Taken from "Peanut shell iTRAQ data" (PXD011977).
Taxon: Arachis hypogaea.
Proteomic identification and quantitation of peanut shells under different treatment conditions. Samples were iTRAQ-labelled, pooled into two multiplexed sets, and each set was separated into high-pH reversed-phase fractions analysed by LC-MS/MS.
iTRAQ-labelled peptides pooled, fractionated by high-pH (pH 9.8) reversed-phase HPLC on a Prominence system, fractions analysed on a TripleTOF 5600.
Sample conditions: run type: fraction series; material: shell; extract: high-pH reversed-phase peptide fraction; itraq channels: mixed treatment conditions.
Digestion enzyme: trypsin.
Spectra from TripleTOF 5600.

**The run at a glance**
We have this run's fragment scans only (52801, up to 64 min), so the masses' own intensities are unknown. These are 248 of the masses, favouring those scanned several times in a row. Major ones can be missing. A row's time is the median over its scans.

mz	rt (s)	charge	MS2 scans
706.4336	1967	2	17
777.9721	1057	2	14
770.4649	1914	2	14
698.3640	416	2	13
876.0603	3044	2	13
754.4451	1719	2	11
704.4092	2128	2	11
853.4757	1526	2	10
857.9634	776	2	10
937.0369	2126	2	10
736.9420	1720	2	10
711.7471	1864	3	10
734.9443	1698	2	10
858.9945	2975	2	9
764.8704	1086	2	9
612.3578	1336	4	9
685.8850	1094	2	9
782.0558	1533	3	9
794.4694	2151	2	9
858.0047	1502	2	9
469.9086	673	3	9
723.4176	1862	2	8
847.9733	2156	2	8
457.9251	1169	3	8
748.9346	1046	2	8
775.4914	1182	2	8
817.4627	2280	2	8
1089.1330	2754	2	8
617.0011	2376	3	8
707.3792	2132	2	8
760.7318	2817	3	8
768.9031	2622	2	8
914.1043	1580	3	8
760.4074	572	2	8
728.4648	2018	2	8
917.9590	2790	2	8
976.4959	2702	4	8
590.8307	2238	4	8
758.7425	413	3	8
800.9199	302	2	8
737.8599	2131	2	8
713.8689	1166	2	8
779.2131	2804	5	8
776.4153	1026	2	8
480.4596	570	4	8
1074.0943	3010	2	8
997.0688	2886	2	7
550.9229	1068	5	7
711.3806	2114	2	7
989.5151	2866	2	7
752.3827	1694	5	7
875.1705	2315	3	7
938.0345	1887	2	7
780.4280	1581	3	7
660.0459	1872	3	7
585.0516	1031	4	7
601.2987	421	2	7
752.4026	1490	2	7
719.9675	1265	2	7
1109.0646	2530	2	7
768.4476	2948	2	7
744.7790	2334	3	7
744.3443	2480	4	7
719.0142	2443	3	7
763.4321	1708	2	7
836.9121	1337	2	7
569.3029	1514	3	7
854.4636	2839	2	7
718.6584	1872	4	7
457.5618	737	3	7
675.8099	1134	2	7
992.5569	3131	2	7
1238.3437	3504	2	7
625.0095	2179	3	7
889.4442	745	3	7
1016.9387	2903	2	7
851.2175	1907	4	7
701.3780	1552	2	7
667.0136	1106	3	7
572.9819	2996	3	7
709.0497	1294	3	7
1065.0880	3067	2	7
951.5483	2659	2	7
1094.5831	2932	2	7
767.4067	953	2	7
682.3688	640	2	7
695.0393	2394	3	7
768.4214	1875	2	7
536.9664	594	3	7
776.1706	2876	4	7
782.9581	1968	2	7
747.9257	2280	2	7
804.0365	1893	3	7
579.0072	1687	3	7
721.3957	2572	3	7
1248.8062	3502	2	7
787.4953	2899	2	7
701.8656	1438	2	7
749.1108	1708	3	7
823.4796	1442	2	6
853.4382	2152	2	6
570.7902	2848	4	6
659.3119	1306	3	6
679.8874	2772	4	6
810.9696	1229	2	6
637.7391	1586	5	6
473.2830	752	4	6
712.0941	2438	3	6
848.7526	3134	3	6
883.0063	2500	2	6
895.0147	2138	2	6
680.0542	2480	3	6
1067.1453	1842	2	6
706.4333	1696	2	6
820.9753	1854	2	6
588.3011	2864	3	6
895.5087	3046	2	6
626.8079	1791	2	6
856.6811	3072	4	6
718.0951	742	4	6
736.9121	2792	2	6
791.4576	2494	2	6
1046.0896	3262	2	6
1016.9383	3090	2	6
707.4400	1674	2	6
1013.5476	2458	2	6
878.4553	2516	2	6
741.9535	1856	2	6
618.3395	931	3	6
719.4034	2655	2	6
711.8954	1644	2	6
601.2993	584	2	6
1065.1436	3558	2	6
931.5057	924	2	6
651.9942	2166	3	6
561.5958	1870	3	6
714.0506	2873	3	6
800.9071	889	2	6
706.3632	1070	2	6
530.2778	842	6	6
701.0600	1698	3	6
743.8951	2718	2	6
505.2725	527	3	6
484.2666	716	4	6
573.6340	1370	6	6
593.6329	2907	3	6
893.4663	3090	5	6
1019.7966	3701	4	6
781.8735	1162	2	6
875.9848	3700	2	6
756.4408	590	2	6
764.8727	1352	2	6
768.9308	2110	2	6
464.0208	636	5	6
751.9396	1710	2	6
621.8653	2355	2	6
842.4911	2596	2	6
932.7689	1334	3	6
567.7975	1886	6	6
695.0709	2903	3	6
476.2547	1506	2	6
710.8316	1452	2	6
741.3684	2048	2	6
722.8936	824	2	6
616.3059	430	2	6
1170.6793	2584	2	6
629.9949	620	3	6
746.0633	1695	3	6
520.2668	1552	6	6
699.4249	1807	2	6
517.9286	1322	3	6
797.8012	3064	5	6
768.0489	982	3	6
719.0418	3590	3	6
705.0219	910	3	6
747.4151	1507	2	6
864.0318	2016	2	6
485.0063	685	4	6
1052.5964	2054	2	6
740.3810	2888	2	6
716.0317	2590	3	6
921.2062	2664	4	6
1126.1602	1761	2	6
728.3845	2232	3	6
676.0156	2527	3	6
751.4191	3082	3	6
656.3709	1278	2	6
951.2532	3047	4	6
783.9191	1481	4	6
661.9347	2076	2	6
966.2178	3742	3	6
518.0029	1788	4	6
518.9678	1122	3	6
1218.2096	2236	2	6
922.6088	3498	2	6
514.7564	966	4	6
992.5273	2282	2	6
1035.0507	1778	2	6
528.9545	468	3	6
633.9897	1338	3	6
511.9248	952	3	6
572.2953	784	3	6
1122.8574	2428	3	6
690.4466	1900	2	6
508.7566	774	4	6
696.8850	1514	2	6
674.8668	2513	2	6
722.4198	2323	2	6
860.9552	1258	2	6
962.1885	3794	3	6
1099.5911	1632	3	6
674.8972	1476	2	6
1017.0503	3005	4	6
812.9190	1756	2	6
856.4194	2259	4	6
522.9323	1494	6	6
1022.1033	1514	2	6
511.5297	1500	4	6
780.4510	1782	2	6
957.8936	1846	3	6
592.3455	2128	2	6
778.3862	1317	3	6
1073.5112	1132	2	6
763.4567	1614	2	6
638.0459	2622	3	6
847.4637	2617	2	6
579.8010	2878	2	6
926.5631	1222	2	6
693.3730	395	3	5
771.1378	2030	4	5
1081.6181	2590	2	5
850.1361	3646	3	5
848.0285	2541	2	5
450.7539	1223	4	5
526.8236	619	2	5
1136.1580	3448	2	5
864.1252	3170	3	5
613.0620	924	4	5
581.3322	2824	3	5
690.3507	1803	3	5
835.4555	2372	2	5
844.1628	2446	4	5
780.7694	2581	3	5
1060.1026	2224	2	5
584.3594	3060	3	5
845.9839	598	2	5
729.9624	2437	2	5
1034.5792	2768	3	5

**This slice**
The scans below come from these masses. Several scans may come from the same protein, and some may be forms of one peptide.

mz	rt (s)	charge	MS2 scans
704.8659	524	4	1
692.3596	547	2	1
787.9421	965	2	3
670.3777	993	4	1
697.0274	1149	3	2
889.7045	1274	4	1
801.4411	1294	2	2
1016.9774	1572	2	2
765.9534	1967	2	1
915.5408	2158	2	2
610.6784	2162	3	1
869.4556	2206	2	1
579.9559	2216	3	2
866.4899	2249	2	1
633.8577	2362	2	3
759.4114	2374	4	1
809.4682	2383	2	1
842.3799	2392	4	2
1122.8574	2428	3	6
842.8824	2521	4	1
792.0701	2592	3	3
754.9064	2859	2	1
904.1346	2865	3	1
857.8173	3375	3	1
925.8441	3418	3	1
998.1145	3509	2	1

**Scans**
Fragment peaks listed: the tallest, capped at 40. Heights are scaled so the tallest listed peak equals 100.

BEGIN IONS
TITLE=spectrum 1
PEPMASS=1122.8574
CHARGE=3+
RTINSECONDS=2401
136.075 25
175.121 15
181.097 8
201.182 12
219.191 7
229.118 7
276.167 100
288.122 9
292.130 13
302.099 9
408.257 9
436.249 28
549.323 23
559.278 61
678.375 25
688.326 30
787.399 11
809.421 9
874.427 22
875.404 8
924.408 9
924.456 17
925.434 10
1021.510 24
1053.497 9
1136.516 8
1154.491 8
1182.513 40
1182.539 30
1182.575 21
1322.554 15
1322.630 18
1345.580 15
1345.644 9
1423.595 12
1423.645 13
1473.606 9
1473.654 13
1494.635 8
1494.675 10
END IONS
Possible identities:
1) [iTRAQ8plex]-MLEMDEEYQGNVEATGEDFSVEPADTR (99%)
Source protein: Large ribosomal subunit protein uL18 C-terminal eukaryotes domain-containing protein (Ahy_B02g057460, A0A445ACF8)
Assignments: 276.17 is y2, 559.28 is y5, 688.33 is y6, 1182.54 is b7, 436.25 is b1, 136.08 is imm Y, 678.38 is b3, 1021.51 is y9, 874.43 is y8, 924.46 is b5, 175.12 is y1, 1345.58 is b8, 292.13 is YQ internal, 1423.65 is y13, 1473.65 is b9, 787.40 is y7, 1494.68 is y14, 809.42 is b4, 302.10 is GED internal, 1053.50 is b6, 288.12 is TGE internal, 408.26 is a1, 1136.52 is y10, 229.12 is VE internal

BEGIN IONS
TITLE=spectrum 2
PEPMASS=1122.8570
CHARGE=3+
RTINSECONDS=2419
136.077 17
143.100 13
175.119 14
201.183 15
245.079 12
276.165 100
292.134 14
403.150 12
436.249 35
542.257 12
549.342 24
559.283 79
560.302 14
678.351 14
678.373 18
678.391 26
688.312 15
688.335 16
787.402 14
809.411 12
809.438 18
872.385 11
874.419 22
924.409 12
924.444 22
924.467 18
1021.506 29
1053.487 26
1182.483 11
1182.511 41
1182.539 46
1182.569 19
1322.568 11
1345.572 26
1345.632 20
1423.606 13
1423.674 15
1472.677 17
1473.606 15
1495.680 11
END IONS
Same precursor as scan 1 and at about the same time. Shared peaks include that scan's b8, y1, y2, y5, y6, y7, y8 and y9.
Possible identities:
1) [iTRAQ8plex]-MLEMDEEYQGNVEATGEDFSVEPADTR (99%)
Source protein: Large ribosomal subunit protein uL18 C-terminal eukaryotes domain-containing protein (Ahy_B02g057460, A0A445ACF8)
Assignments: 276.17 is y2, 559.28 is y5, 1182.54 is b7, 436.25 is b1, 1021.51 is y9, 1053.49 is b6, 1345.57 is b8, 549.34 is b2, 924.44 is b5, 874.42 is y8, 678.37 is b3, 136.08 is imm Y, 688.34 is y6, 787.40 is y7, 175.12 is y1, 1423.61 is y13, 542.26 is y5-NH3, 809.41 is b4, 1322.57 is y12

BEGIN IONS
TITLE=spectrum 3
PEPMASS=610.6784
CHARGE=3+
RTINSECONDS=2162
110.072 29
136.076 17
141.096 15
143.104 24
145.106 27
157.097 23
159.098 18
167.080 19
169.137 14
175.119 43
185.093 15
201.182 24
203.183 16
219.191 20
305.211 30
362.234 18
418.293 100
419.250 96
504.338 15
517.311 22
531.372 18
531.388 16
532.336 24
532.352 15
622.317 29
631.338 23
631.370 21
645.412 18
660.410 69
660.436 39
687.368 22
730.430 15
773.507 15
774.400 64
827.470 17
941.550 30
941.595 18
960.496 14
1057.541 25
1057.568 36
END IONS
Possible identities:
1) [iTRAQ8plex]-IIEIPSVSGENLVR (99%)
Source protein: Pentacotripeptide-repeat region of PRORP domain-containing protein (Ahy_A05g022337, A0A445D0C4)
Assignments: 418.29 is b1, 774.40 is y7, 175.12 is y1, 660.44 is b3, 1057.57 is y10, 305.21 is whole tag, 687.37 is y6, 531.39 is b2, 773.51 is b4, 960.50 is y9

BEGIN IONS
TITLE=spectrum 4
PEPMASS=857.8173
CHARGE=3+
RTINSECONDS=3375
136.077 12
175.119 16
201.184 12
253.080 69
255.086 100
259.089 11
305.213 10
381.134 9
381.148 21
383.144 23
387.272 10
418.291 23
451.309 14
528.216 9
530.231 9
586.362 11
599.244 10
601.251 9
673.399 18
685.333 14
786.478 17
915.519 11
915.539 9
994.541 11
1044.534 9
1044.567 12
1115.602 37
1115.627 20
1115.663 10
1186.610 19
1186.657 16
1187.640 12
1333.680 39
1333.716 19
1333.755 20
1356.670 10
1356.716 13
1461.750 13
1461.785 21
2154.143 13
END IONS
Possible identities:
1) [iTRAQ8plex]-IPLTEMLLPHQISPVEFFR (60%)
2) something unlisted (40%)
Source protein: Protein TPLATE (Ahy_B06g084846, A0A444YSY4), if the peptide is right
Assignments: 418.29 is b1, 175.12 is y1, 1356.72 is y11, 2154.14 is y18, 994.54 is y8, 305.21 is whole tag

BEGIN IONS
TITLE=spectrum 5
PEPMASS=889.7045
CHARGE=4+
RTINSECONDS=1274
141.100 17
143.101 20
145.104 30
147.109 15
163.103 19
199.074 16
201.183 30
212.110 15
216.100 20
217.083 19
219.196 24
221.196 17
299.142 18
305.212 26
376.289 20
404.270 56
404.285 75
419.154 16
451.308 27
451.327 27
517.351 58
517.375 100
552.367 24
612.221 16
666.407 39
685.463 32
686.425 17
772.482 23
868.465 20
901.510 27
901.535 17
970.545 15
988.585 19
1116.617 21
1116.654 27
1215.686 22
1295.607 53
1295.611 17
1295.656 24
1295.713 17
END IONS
Possible identities:
1) [iTRAQ8plex]-VLPASESQVTSDDANTEVLPNSESDNTK[iTRAQ8plex] (90%)
Source protein: BED-type domain-containing protein (Ahy_A01g001245, A0A445EMG9)
Assignments: 404.29 is b1, 666.41 is y3, 685.46 is b4, 451.33 is y1, 305.21 is whole tag, 552.37 is y2, 1295.66 is y9, 772.48 is b5, 1215.69 is b9, 1116.62 is b8, 376.29 is a1, 868.47 is y5, 901.54 is b6, 970.55 is b7-H2O

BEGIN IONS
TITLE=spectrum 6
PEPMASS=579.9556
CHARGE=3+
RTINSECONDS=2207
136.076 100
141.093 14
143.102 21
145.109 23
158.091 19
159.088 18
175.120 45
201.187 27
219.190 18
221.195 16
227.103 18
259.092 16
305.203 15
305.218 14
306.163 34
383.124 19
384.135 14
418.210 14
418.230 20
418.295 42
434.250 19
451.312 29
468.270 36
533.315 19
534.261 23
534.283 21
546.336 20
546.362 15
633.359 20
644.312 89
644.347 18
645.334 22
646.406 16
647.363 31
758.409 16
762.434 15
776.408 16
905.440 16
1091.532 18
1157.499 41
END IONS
Possible identities:
1) [iTRAQ8plex]-LQSEAEEIVEMR (99%)
Source protein: CP-type G domain-containing protein (Ahy_B03g067223, A0A445A664)
Assignments: 175.12 is y1, 418.30 is b1, 306.16 is y2, 647.36 is y5, 534.26 is y4, 158.09 is y1-NH3, 1091.53 is b7, 905.44 is y7, 776.41 is y6, 546.36 is b2, 762.43 is b4

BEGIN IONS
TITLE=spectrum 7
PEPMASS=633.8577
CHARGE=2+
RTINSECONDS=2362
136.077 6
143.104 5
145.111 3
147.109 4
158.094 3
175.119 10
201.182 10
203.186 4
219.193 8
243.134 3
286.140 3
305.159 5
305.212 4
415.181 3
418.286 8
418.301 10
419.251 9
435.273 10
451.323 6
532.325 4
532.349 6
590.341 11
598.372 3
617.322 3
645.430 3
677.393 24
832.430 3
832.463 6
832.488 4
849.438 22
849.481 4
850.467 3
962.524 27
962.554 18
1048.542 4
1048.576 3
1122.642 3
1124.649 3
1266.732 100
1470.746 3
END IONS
Possible identities:
1) [iTRAQ8plex]-IGDLELFR (98%)
Source protein: PCI domain-containing protein (Ahy_A07g034732, A0A445CCK0)
Assignments: 1266.73 is precursor, 677.39 is y5, 849.44 is y7, 590.34 is b3, 175.12 is y1, 435.27 is y3, 418.30 is b1, 832.46 is b5, 305.16 is y2-NH3, 305.21 is whole tag, 415.18 is GDLE internal, 832.43 is y7-NH3, 286.14 is GDL internal, 158.09 is y1-NH3

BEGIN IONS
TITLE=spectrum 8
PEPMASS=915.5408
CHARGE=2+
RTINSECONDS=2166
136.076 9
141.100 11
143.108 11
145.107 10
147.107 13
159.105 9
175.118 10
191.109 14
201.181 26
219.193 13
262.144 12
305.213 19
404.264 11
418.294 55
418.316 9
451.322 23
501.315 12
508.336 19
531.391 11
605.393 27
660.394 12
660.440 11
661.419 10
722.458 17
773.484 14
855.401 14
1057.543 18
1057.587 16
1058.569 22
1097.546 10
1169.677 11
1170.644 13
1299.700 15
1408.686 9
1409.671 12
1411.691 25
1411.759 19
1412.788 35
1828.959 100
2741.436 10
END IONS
Possible identities:
1) [iTRAQ8plex]-IIEIPSVSGENLVR (90%)
Source protein: Pentacotripeptide-repeat region of PRORP domain-containing protein (Ahy_A05g022337, A0A445D0C4)
Assignments: 418.29 is b1, 1412.79 is y13, 305.21 is whole tag, 1057.54 is y10, 1299.70 is y12, 1170.64 is y11, 501.32 is y4, 175.12 is y1

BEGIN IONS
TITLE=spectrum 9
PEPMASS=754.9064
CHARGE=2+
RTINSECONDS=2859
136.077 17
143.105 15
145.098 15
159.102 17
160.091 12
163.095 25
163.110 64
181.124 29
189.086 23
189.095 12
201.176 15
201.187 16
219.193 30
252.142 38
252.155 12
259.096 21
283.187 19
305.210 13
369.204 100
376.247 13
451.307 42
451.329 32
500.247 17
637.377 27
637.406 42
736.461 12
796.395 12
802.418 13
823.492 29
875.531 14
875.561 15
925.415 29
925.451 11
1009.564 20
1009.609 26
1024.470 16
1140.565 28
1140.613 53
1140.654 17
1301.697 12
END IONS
Possible identities: unassigned

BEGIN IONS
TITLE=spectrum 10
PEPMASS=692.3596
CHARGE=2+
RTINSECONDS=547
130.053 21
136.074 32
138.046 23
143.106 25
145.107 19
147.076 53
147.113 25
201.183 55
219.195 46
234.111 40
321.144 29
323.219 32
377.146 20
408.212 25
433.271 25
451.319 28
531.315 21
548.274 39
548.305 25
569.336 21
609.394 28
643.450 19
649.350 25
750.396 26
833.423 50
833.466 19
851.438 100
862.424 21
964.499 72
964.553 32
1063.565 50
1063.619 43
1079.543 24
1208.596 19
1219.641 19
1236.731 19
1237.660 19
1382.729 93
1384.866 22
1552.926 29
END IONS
Possible identities:
1) [iTRAQ8plex]-QDTTTLVSSQ (99%)
Source protein: signal peptidase I (Ahy_A03g014392, A0A445DXM4)
Assignments: 851.44 is b5, 147.08 is y1, 833.42 is b5-H2O, 234.11 is y2, 321.14 is y3, 750.40 is b4, 649.35 is b3, 433.27 is b1, 548.31 is b2, 1237.66 is b9, 1219.64 is b9-H2O

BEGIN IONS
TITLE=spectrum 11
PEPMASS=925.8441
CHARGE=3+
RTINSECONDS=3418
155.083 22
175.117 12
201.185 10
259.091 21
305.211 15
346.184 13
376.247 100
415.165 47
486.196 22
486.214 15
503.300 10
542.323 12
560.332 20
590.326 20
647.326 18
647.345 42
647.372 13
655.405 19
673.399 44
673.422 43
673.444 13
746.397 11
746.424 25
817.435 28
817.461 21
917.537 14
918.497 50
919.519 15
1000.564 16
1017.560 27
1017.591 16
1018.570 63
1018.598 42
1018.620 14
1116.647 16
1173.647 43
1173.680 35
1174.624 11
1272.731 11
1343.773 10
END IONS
Possible identities:
1) [iTRAQ8plex]-APSLPFTPGMEAVGVVTAVGSGLTGR (99%)
Source protein: a variant or close relative of Probable quinone oxidoreductase (Ahy_A08g040710, A0A445C042)
Assignments: 376.25 is b1, 918.50 is y10, 415.17 is PGME internal, 1173.65 is y13, 673.42 is b4, 1018.60 is b7, 647.35 is y7, 1017.56 is y11, 746.42 is y8, 155.08 is PG internal, 817.46 is y9, 560.33 is b3, 590.33 is y6, 655.41 is b4-H2O, 1116.65 is y12, 1000.56 is b7-H2O, 305.21 is whole tag, 917.54 is b6, 175.12 is y1, 542.32 is b3-H2O, 1272.73 is y14, 1343.77 is y15, 503.30 is y5

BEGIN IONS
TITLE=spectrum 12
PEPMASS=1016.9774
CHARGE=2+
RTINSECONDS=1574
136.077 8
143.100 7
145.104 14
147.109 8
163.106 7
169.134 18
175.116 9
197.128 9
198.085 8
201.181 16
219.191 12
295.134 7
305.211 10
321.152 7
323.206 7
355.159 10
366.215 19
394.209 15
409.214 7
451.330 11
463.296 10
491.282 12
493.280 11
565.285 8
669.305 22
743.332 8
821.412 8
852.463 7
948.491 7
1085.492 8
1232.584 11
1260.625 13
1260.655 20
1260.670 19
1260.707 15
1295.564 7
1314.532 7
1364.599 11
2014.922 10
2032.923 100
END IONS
Possible identities:
1) [iTRAQ8plex]-WNDEVTAEDMEAYR (90%)
Source protein: Pre-mRNA-splicing factor SLU7 (Ahy_B05g074356, A0A444YYN1)
Assignments: 2032.92 is precursor, 669.31 is y5, 1232.58 is b8-NH3, 305.21 is whole tag, 463.30 is a1, 175.12 is y1, 136.08 is imm Y, 948.49 is b5, 409.21 is y3, 321.15 is y2-NH3, 1295.56 is y11-H2O

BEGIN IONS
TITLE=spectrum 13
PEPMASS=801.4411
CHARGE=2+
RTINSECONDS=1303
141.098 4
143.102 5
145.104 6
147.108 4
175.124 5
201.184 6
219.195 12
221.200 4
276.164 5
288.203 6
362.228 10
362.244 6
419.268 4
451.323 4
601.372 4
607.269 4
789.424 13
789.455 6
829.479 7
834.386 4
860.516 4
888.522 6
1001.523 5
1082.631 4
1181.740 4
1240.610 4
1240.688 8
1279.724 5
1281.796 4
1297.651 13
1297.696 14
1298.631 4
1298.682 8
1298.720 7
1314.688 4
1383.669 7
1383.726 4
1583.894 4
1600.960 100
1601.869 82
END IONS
Possible identities:
1) [iTRAQ8plex]-GPAQDEVIAELR (90%)
Source protein: Protein translocase subunit SecA (Ahy_A09g045136, A0A445BLN6)
Assignments: 1297.65 is b10-NH3, 829.48 is y7, 288.20 is y2, 1001.52 is b7, 1314.69 is b10, 601.37 is y5

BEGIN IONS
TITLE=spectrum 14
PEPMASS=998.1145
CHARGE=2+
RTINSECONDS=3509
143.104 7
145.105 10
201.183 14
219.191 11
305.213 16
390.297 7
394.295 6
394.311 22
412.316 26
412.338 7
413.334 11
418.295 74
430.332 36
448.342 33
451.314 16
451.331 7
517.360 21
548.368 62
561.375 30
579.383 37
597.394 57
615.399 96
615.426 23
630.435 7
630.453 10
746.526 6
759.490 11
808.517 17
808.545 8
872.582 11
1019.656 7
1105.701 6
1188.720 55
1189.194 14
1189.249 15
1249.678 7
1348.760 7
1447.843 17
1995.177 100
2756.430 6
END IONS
Possible identities:
1) [iTRAQ8plex]-IVIELFDDVVPK[iTRAQ8plex] (99%)
Source protein: peptidylprolyl isomerase (Ahy_A10g046807, A0A445B0K5)
Assignments: 1995.18 is precursor, 418.30 is b1, 548.37 is y2, 517.36 is b2, 1447.84 is b10, 305.21 is whole tag, 451.31 is y1, 759.49 is b4, 872.58 is b5, 630.45 is b3, 1348.76 is b9, 390.30 is a1, 1249.68 is b8, 1019.66 is b6

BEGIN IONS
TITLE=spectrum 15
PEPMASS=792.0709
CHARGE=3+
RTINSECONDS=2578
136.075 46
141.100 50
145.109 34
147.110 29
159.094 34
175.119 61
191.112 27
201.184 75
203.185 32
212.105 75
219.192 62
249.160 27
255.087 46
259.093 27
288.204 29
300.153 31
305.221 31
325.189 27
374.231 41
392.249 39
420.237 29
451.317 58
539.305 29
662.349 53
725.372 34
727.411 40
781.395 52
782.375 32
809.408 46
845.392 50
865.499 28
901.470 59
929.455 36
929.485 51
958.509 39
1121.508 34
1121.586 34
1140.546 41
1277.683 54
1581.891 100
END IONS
Possible identities:
1) [iTRAQ8plex]-SFADGFPNIYINNAEELR (90%)
Source protein: ribose-phosphate diphosphokinase (Ahy_A07g031394, A0A444YEU5)
Assignments: 175.12 is y1, 901.47 is a6, 136.08 is imm Y, 1140.55 is b8, 392.25 is b1, 958.51 is y8, 929.46 is b6, 725.37 is b4, 288.20 is y2, 539.31 is b2, 325.19 is PNI internal

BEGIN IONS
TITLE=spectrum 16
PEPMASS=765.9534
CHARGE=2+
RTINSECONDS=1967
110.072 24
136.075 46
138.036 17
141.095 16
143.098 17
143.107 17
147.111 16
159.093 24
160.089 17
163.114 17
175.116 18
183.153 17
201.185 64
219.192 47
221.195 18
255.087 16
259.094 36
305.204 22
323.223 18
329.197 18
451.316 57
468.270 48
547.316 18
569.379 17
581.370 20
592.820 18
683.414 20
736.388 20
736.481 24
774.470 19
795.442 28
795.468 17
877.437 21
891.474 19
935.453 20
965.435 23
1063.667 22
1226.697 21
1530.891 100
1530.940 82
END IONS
Possible identities:
1) [iTRAQ8plex]-YLVDVWK[iTRAQ8plex] (50%)
2) [iTRAQ8plex]-YIVDVWK[iTRAQ8plex] (50%)
Source protein: Uncharacterized protein (Ahy_A04g017898, A0A445DCD9)
Assignments (top candidate): 1530.94 is precursor, 451.32 is y1, 136.08 is imm Y, 736.48 is y3, 159.09 is imm W, 1063.67 is y6, 581.37 is b2, 795.47 is b4

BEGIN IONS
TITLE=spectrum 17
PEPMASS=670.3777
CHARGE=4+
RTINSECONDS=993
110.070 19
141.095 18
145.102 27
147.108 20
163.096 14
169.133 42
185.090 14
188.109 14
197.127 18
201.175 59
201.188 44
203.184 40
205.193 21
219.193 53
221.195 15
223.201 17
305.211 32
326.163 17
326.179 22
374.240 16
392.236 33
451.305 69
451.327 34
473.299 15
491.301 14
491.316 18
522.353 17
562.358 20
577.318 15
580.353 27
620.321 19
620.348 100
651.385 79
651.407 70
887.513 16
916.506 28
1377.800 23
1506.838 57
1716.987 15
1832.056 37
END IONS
Possible identities:
1) [iTRAQ8plex]-SVEPVK[iTRAQ8plex]EEPLDPVAEK[iTRAQ8plex] (99%)
Source protein: Eukaryotic translation initiation factor 3 subunit J (Ahy_B05g074405, A0A444YYT7)
Assignments: 620.35 is b3, 651.41 is y3, 451.31 is y1, 1506.84 is b8, 392.24 is b1, 305.21 is whole tag, 916.51 is b11++, 580.35 is y2, 1377.80 is b7, 562.36 is y2-H2O, 491.32 is b2, 1716.99 is b10, 473.30 is b2-H2O

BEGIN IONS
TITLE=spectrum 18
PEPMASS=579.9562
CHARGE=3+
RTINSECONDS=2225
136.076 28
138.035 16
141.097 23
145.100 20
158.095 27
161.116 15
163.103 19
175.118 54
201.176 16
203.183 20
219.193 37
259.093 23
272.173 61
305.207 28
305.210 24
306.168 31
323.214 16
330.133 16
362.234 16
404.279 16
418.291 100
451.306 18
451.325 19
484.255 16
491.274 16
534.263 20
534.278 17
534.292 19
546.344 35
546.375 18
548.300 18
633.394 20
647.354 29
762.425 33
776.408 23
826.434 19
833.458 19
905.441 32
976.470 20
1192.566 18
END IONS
Same precursor as scan 6 and at about the same time. Recurring here: that scan's b1, b4, y1, y4, y5, y6 and y7.
Possible identities:
1) [iTRAQ8plex]-LQSEAEEIVEMR (99%)
Source protein: CP-type G domain-containing protein (Ahy_B03g067223, A0A445A664)
Assignments: 418.29 is b1, 175.12 is y1, 762.43 is b4, 905.44 is y7, 647.35 is y5, 158.10 is y1-NH3, 305.21 is whole tag, 776.41 is y6, 633.39 is b3, 534.26 is y4, 976.47 is y8, 833.46 is b5, 1192.57 is y10

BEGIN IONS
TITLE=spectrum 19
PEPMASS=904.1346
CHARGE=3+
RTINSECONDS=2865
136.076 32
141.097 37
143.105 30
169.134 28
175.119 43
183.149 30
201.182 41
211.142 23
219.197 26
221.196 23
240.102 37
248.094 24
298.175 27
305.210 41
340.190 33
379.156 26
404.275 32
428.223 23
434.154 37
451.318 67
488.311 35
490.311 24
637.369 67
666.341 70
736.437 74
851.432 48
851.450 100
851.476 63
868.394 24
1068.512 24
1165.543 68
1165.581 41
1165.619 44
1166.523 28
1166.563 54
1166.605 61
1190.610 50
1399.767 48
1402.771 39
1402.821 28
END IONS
Possible identities:
1) [iTRAQ8plex]-ANFVDPLEQQVPVTSDGFWTR (90%)
Source protein: Aluminum-activated malate transporter (Ahy_B03g065913, A0A445A2M1)
Assignments: 851.45 is b5, 736.44 is b4, 666.34 is y5, 637.37 is b3, 175.12 is y1, 1165.58 is y10, 340.19 is PLE internal, 298.18 is PVT internal, 868.39 is y7, 1068.51 is y9

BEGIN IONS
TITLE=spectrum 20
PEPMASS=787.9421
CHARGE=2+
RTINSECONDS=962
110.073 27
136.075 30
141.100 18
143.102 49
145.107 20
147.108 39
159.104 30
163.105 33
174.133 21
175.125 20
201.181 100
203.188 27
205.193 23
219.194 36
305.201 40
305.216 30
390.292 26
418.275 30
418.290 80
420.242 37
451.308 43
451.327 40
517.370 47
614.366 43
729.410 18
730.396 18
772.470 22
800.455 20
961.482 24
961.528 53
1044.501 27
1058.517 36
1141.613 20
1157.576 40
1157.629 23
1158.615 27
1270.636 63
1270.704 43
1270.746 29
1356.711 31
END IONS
Possible identities:
1) [iTRAQ8plex]-LVEEADYK[iTRAQ8plex] (60%)
2) [iTRAQ8plex]-LVAEEDYK[iTRAQ8plex] (40%)
Source protein: Eukaryotic translation initiation factor 3 subunit J (Ahy_B05g074405, A0A444YYT7), if the peptide is right
Assignments (top candidate): 418.29 is b1, 961.53 is b6, 517.37 is b2, 451.33 is y1, 1058.52 is y6, 136.08 is imm Y, 305.22 is whole tag, 1157.63 is y7, 800.46 is y4, 729.41 is y3

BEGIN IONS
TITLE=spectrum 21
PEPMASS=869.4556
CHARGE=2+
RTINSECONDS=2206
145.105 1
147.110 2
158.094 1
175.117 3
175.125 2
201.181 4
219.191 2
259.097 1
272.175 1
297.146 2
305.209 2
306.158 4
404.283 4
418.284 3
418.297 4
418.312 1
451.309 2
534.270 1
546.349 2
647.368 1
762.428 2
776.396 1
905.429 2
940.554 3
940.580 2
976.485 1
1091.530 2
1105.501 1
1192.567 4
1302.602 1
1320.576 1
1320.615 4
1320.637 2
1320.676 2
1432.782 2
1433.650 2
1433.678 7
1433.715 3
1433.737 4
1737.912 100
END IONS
The same neutral mass as scan 18, at another charge and at about the same time. The peaks in common include that scan's b1, b4, y1, y4, y6, y7, y8 and y10.
Possible identities:
1) [iTRAQ8plex]-LQSEAEEIVEMR (99%)
Source protein: CP-type G domain-containing protein (Ahy_B03g067223, A0A445A664)
Assignments: 1192.57 is y10, 1320.62 is y11, 306.16 is y2, 418.30 is b1, 175.12 is y1, 546.35 is b2, 905.43 is y7, 762.43 is b4, 1302.60 is y11-H2O, 776.40 is y6, 1105.50 is y9, 158.09 is y1-NH3, 976.49 is y8, 534.27 is y4

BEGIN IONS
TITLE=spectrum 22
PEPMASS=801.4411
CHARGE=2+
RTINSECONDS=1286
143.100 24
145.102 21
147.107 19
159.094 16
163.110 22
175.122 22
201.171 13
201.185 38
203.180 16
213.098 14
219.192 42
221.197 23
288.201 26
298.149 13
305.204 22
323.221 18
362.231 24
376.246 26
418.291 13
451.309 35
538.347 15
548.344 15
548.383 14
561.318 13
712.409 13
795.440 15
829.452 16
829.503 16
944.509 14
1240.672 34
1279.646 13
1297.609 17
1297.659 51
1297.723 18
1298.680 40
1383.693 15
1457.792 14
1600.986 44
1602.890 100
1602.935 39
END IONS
Possible identities:
1) [iTRAQ8plex]-GPAQDEVIAELR (90%)
Source protein: Protein translocase subunit SecA (Ahy_A09g045136, A0A445BLN6)
Assignments: 1297.66 is b10-NH3, 1240.67 is y11, 288.20 is y2, 362.23 is b1, 944.51 is y8

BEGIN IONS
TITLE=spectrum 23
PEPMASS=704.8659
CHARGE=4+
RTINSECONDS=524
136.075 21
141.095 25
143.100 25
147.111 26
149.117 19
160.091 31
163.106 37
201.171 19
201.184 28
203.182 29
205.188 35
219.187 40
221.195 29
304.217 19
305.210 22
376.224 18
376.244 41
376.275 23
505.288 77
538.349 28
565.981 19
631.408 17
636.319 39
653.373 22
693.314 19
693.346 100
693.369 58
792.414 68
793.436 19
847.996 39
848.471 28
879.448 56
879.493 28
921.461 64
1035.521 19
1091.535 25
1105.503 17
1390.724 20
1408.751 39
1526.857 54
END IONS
Possible identities:
1) [iTRAQ8plex]-AEMGVENSPAGGTK[iTRAQ8plex]PEDSK[iTRAQ8plex] (99%)
Source protein: Heat shock factor-binding protein (Ahy_A06g027029, A0A445CME2)
Assignments: 693.35 is b4, 505.29 is b2, 792.41 is b5, 921.46 is b6, 1526.86 is y9, 376.24 is b1, 636.32 is b3, 848.00 is y11++, 538.35 is y2, 653.37 is y3, 305.21 is whole tag, 1035.52 is b7, 631.41 is TK[iTRAQ8plex]P internal, 1105.50 is b8-NH3

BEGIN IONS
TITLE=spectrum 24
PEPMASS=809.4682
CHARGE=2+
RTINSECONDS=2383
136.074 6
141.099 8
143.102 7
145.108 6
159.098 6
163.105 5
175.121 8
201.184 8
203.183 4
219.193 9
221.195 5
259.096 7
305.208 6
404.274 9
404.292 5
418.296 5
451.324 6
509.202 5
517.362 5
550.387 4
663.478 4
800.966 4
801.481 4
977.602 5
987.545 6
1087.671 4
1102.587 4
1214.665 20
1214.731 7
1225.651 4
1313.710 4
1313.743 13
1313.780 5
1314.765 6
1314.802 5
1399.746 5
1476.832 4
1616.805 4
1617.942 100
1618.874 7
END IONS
Possible identities:
1) [iTRAQ8plex]-VLNLTELELNR (99%)
Source protein: Protein TPLATE (Ahy_B06g084846, A0A444YSY4)
Assignments: 1617.94 is precursor, 1214.67 is y10, 404.27 is b1, 175.12 is y1, 987.55 is y8, 517.36 is b2, 800.97 is precursor-NH3++, 1087.67 is b7

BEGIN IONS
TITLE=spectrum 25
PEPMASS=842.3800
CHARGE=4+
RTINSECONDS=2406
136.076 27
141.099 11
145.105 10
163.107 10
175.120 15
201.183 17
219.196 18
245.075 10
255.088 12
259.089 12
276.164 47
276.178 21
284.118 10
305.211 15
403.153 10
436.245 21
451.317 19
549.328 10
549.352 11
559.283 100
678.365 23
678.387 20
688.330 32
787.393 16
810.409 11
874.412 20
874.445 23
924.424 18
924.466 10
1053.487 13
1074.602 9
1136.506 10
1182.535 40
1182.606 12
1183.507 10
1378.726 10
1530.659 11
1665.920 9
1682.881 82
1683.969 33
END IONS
The same neutral mass as scan 2, at another charge and at about the same time. The peaks in common include that scan's b6, b7, y1, y2, y5, y6, y7 and y8.
Possible identities:
1) [iTRAQ8plex]-MLEMDEEYQGNVEATGEDFSVEPADTR (99%)
Source protein: Large ribosomal subunit protein uL18 C-terminal eukaryotes domain-containing protein (Ahy_B02g057460, A0A445ACF8)
Assignments: 559.28 is y5, 276.16 is y2, 1182.54 is b7, 688.33 is y6, 136.08 is imm Y, 436.25 is b1, 874.41 is y8, 678.39 is b3, 787.39 is y7, 175.12 is y1, 305.21 is whole tag, 1053.49 is b6, 1530.66 is b10, 1136.51 is y10, 549.33 is b2, 245.08 is DE internal

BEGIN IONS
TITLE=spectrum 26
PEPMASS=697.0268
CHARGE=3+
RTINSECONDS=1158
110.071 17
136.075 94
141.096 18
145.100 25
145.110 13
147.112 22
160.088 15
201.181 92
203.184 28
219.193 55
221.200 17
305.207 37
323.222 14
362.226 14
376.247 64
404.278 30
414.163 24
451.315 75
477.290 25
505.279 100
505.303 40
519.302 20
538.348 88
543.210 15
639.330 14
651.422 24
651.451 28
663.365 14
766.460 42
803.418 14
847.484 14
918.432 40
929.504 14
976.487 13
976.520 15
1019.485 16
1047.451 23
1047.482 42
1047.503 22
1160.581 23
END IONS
Possible identities:
1) [iTRAQ8plex]-AEPSNDELYDLSK[iTRAQ8plex] (99%)
Source protein: EndoU domain-containing protein (Ahy_A01g003060, A0A445ESH5)
Assignments: 505.28 is b2, 136.08 is imm Y, 538.35 is y2, 451.32 is y1, 376.25 is b1, 766.46 is y4, 1047.48 is b7, 918.43 is b6, 477.29 is a2, 651.42 is y3, 1160.58 is b8, 1019.49 is a7, 929.50 is y5, 803.42 is b5

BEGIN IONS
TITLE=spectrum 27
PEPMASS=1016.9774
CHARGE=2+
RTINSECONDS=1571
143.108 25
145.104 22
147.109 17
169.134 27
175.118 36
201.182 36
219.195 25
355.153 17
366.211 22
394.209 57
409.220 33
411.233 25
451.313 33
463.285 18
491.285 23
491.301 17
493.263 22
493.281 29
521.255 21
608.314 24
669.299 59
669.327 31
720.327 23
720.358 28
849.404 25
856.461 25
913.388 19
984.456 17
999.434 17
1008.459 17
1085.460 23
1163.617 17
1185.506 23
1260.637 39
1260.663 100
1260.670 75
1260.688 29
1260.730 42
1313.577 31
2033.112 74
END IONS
The same precursor as scan 12 and at about the same time. The peaks in common include scan 12's y1, y3 and y5.
Possible identities:
1) [iTRAQ8plex]-WNDEVTAEDMEAYR (99%)
Source protein: Pre-mRNA-splicing factor SLU7 (Ahy_B05g074356, A0A444YYN1)
Assignments: 669.30 is y5, 175.12 is y1, 409.22 is y3, 1313.58 is y11, 720.36 is b3, 849.40 is b4, 491.29 is b1, 1085.46 is y9, 913.39 is y7, 1008.46 is precursor-NH3++

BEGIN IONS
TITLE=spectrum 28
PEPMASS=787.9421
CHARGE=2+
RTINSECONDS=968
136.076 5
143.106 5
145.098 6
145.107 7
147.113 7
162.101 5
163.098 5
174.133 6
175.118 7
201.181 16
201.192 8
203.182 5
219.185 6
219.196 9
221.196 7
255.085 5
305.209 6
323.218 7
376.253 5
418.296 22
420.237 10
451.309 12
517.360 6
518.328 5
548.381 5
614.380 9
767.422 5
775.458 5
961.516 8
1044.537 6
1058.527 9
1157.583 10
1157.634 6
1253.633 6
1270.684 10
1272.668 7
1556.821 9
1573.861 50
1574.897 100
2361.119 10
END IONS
Possible identities:
1) [iTRAQ8plex]-LVAEEDYK[iTRAQ8plex] (35%)
2) [iTRAQ8plex]-LVEEADYK[iTRAQ8plex] (25%)
3) something unlisted (40%)
Source protein: Malic enzyme (Ahy_A05g023259, A0A445D2W2), if the peptide is right
Assignments (top candidate): 418.30 is b1, 451.31 is y1, 1157.58 is y7, 1058.53 is y6, 614.38 is y2, 961.52 is b6, 517.36 is b2, 305.21 is whole tag, 136.08 is imm Y

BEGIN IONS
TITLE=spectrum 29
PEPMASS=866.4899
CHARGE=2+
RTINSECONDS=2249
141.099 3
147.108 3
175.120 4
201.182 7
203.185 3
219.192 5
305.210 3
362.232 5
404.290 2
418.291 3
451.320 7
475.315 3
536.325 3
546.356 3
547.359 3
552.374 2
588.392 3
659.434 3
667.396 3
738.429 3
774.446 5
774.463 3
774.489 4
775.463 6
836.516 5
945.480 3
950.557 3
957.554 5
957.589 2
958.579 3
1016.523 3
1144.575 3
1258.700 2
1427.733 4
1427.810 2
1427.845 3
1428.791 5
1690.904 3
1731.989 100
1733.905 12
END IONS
Possible identities:
1) [iTRAQ8plex]-GILQAGVEGELWR (90%)
Source protein: Alpha-amylase (Ahy_B06g086024, A0A444YWK1)
Assignments: 362.23 is b1, 175.12 is y1, 1016.52 is y9, 475.32 is b2, 1144.58 is y10, 945.48 is y8, 588.39 is b3, 1258.70 is b10

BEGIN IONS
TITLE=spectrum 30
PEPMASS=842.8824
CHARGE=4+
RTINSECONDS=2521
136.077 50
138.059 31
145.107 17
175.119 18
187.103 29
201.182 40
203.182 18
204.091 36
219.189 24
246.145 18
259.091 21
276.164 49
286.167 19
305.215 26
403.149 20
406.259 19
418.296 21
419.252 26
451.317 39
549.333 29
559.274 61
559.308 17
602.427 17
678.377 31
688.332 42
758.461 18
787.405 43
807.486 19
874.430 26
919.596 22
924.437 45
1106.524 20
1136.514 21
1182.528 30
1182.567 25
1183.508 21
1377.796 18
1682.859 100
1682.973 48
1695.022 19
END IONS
Possible identities:
1) [iTRAQ8plex]-MLEM[Oxidation]DEEYQGNVEASGEDFSVEPADTR (90%)
Source protein: Large ribosomal subunit protein uL18 C-terminal eukaryotes domain-containing protein (Ahy_A09g046215, A0A445BP56)
Assignments: 559.27 is y5, 136.08 is imm Y, 276.16 is y2, 787.41 is y7, 688.33 is y6, 678.38 is b3, 549.33 is b2, 874.43 is y8, 1136.51 is y10, 175.12 is y1

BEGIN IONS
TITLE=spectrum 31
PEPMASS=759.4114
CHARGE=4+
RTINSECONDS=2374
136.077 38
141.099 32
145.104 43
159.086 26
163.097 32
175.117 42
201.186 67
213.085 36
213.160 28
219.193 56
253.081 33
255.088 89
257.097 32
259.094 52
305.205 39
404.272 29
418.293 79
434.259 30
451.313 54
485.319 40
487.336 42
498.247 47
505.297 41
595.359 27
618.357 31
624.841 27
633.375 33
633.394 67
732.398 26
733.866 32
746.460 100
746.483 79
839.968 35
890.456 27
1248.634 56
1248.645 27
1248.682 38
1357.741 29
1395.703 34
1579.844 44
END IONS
Possible identities:
1) [iTRAQ8plex]-LSQLPDANNVVIAFPDDGAWK[iTRAQ8plex]R (90%)
Source protein: ribose-phosphate diphosphokinase (Ahy_A07g031394, A0A444YEU5)
Assignments: 746.46 is b4, 418.29 is b1, 633.39 is b3, 1579.84 is y11, 175.12 is y1, 1248.68 is y8, 839.97 is y12++, 624.84 is y8++

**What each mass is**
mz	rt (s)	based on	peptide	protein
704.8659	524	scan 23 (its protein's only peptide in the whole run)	[iTRAQ8plex]-AEMGVENSPAGGTK[iTRAQ8plex]PEDSK[iTRAQ8plex]	Heat shock factor-binding protein (A0A445CME2) (rests on one peptide)
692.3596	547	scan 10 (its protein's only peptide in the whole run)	[iTRAQ8plex]-QDTTTLVSSQ	signal peptidase I (A0A445DXM4) (rests on one peptide)
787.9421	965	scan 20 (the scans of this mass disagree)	[iTRAQ8plex]-LVEEADYK[iTRAQ8plex] (uncertain)	Eukaryotic translation initiation factor 3 subunit J (A0A444YYT7), if the peptide is right
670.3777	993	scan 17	[iTRAQ8plex]-SVEPVK[iTRAQ8plex]EEPLDPVAEK[iTRAQ8plex]	Eukaryotic translation initiation factor 3 subunit J (A0A444YYT7)
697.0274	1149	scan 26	[iTRAQ8plex]-AEPSNDELYDLSK[iTRAQ8plex]	EndoU domain-containing protein (A0A445ESH5)
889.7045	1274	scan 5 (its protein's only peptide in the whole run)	[iTRAQ8plex]-VLPASESQVTSDDANTEVLPNSESDNTK[iTRAQ8plex]	BED-type domain-containing protein (A0A445EMG9) (rests on one peptide)
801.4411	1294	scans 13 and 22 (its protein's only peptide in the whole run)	[iTRAQ8plex]-GPAQDEVIAELR	Protein translocase subunit SecA (A0A445BLN6) (rests on one peptide)
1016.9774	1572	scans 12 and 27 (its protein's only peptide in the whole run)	[iTRAQ8plex]-WNDEVTAEDMEAYR	Pre-mRNA-splicing factor SLU7 (A0A444YYN1) (rests on one peptide)
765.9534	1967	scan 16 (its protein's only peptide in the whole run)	[iTRAQ8plex]-YLVDVWK[iTRAQ8plex] (I or L uncertain)	Uncharacterized protein (A0A445DCD9) (rests on one peptide)
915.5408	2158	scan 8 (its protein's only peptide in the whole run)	[iTRAQ8plex]-IIEIPSVSGENLVR	Pentacotripeptide-repeat region of PRORP domain-containing protein (A0A445D0C4) (rests on one peptide)
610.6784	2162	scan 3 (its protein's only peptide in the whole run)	[iTRAQ8plex]-IIEIPSVSGENLVR	Pentacotripeptide-repeat region of PRORP domain-containing protein (A0A445D0C4) (rests on one peptide)
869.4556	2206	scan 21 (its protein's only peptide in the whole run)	[iTRAQ8plex]-LQSEAEEIVEMR	CP-type G domain-containing protein (A0A445A664) (rests on one peptide)
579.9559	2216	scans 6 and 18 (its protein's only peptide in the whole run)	[iTRAQ8plex]-LQSEAEEIVEMR	CP-type G domain-containing protein (A0A445A664) (rests on one peptide)
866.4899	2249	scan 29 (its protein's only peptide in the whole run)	[iTRAQ8plex]-GILQAGVEGELWR	Alpha-amylase (A0A444YWK1) (rests on one peptide)
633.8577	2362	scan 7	[iTRAQ8plex]-IGDLELFR	PCI domain-containing protein (A0A445CCK0)
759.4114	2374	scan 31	[iTRAQ8plex]-LSQLPDANNVVIAFPDDGAWK[iTRAQ8plex]R	ribose-phosphate diphosphokinase (A0A444YEU5)
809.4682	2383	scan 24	[iTRAQ8plex]-VLNLTELELNR	Protein TPLATE (A0A444YSY4)
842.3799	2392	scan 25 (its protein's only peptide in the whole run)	[iTRAQ8plex]-MLEMDEEYQGNVEATGEDFSVEPADTR	Large ribosomal subunit protein uL18 C-terminal eukaryotes domain-containing protein (A0A445ACF8) (rests on one peptide)
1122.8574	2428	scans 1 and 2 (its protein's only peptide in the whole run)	[iTRAQ8plex]-MLEMDEEYQGNVEATGEDFSVEPADTR	Large ribosomal subunit protein uL18 C-terminal eukaryotes domain-containing protein (A0A445ACF8) (rests on one peptide)
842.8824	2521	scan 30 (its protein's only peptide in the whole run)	[iTRAQ8plex]-MLEM[Oxidation]DEEYQGNVEASGEDFSVEPADTR	Large ribosomal subunit protein uL18 C-terminal eukaryotes domain-containing protein (A0A445BP56) (rests on one peptide)
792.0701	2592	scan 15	[iTRAQ8plex]-SFADGFPNIYINNAEELR	ribose-phosphate diphosphokinase (A0A444YEU5)
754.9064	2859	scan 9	unknown	-
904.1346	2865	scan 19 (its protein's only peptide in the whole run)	[iTRAQ8plex]-ANFVDPLEQQVPVTSDGFWTR	Aluminum-activated malate transporter (A0A445A2M1) (rests on one peptide)
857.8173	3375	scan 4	[iTRAQ8plex]-IPLTEMLLPHQISPVEFFR (uncertain)	Protein TPLATE (A0A444YSY4), if the peptide is right
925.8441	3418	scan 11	[iTRAQ8plex]-APSLPFTPGMEAVGVVTAVGSGLTGR	a variant or close relative of Probable quinone oxidoreductase (A0A445C042)
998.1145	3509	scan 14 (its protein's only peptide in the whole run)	[iTRAQ8plex]-IVIELFDDVVPK[iTRAQ8plex]	peptidylprolyl isomerase (A0A445B0K5) (rests on one peptide)

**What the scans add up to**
- Scans 15 and 31: 2 peptides of ribose-phosphate diphosphokinase (Ahy_A07g031394, A0A444YEU5). These scans cover residues 50-67 and 178-199 of its 328 residues.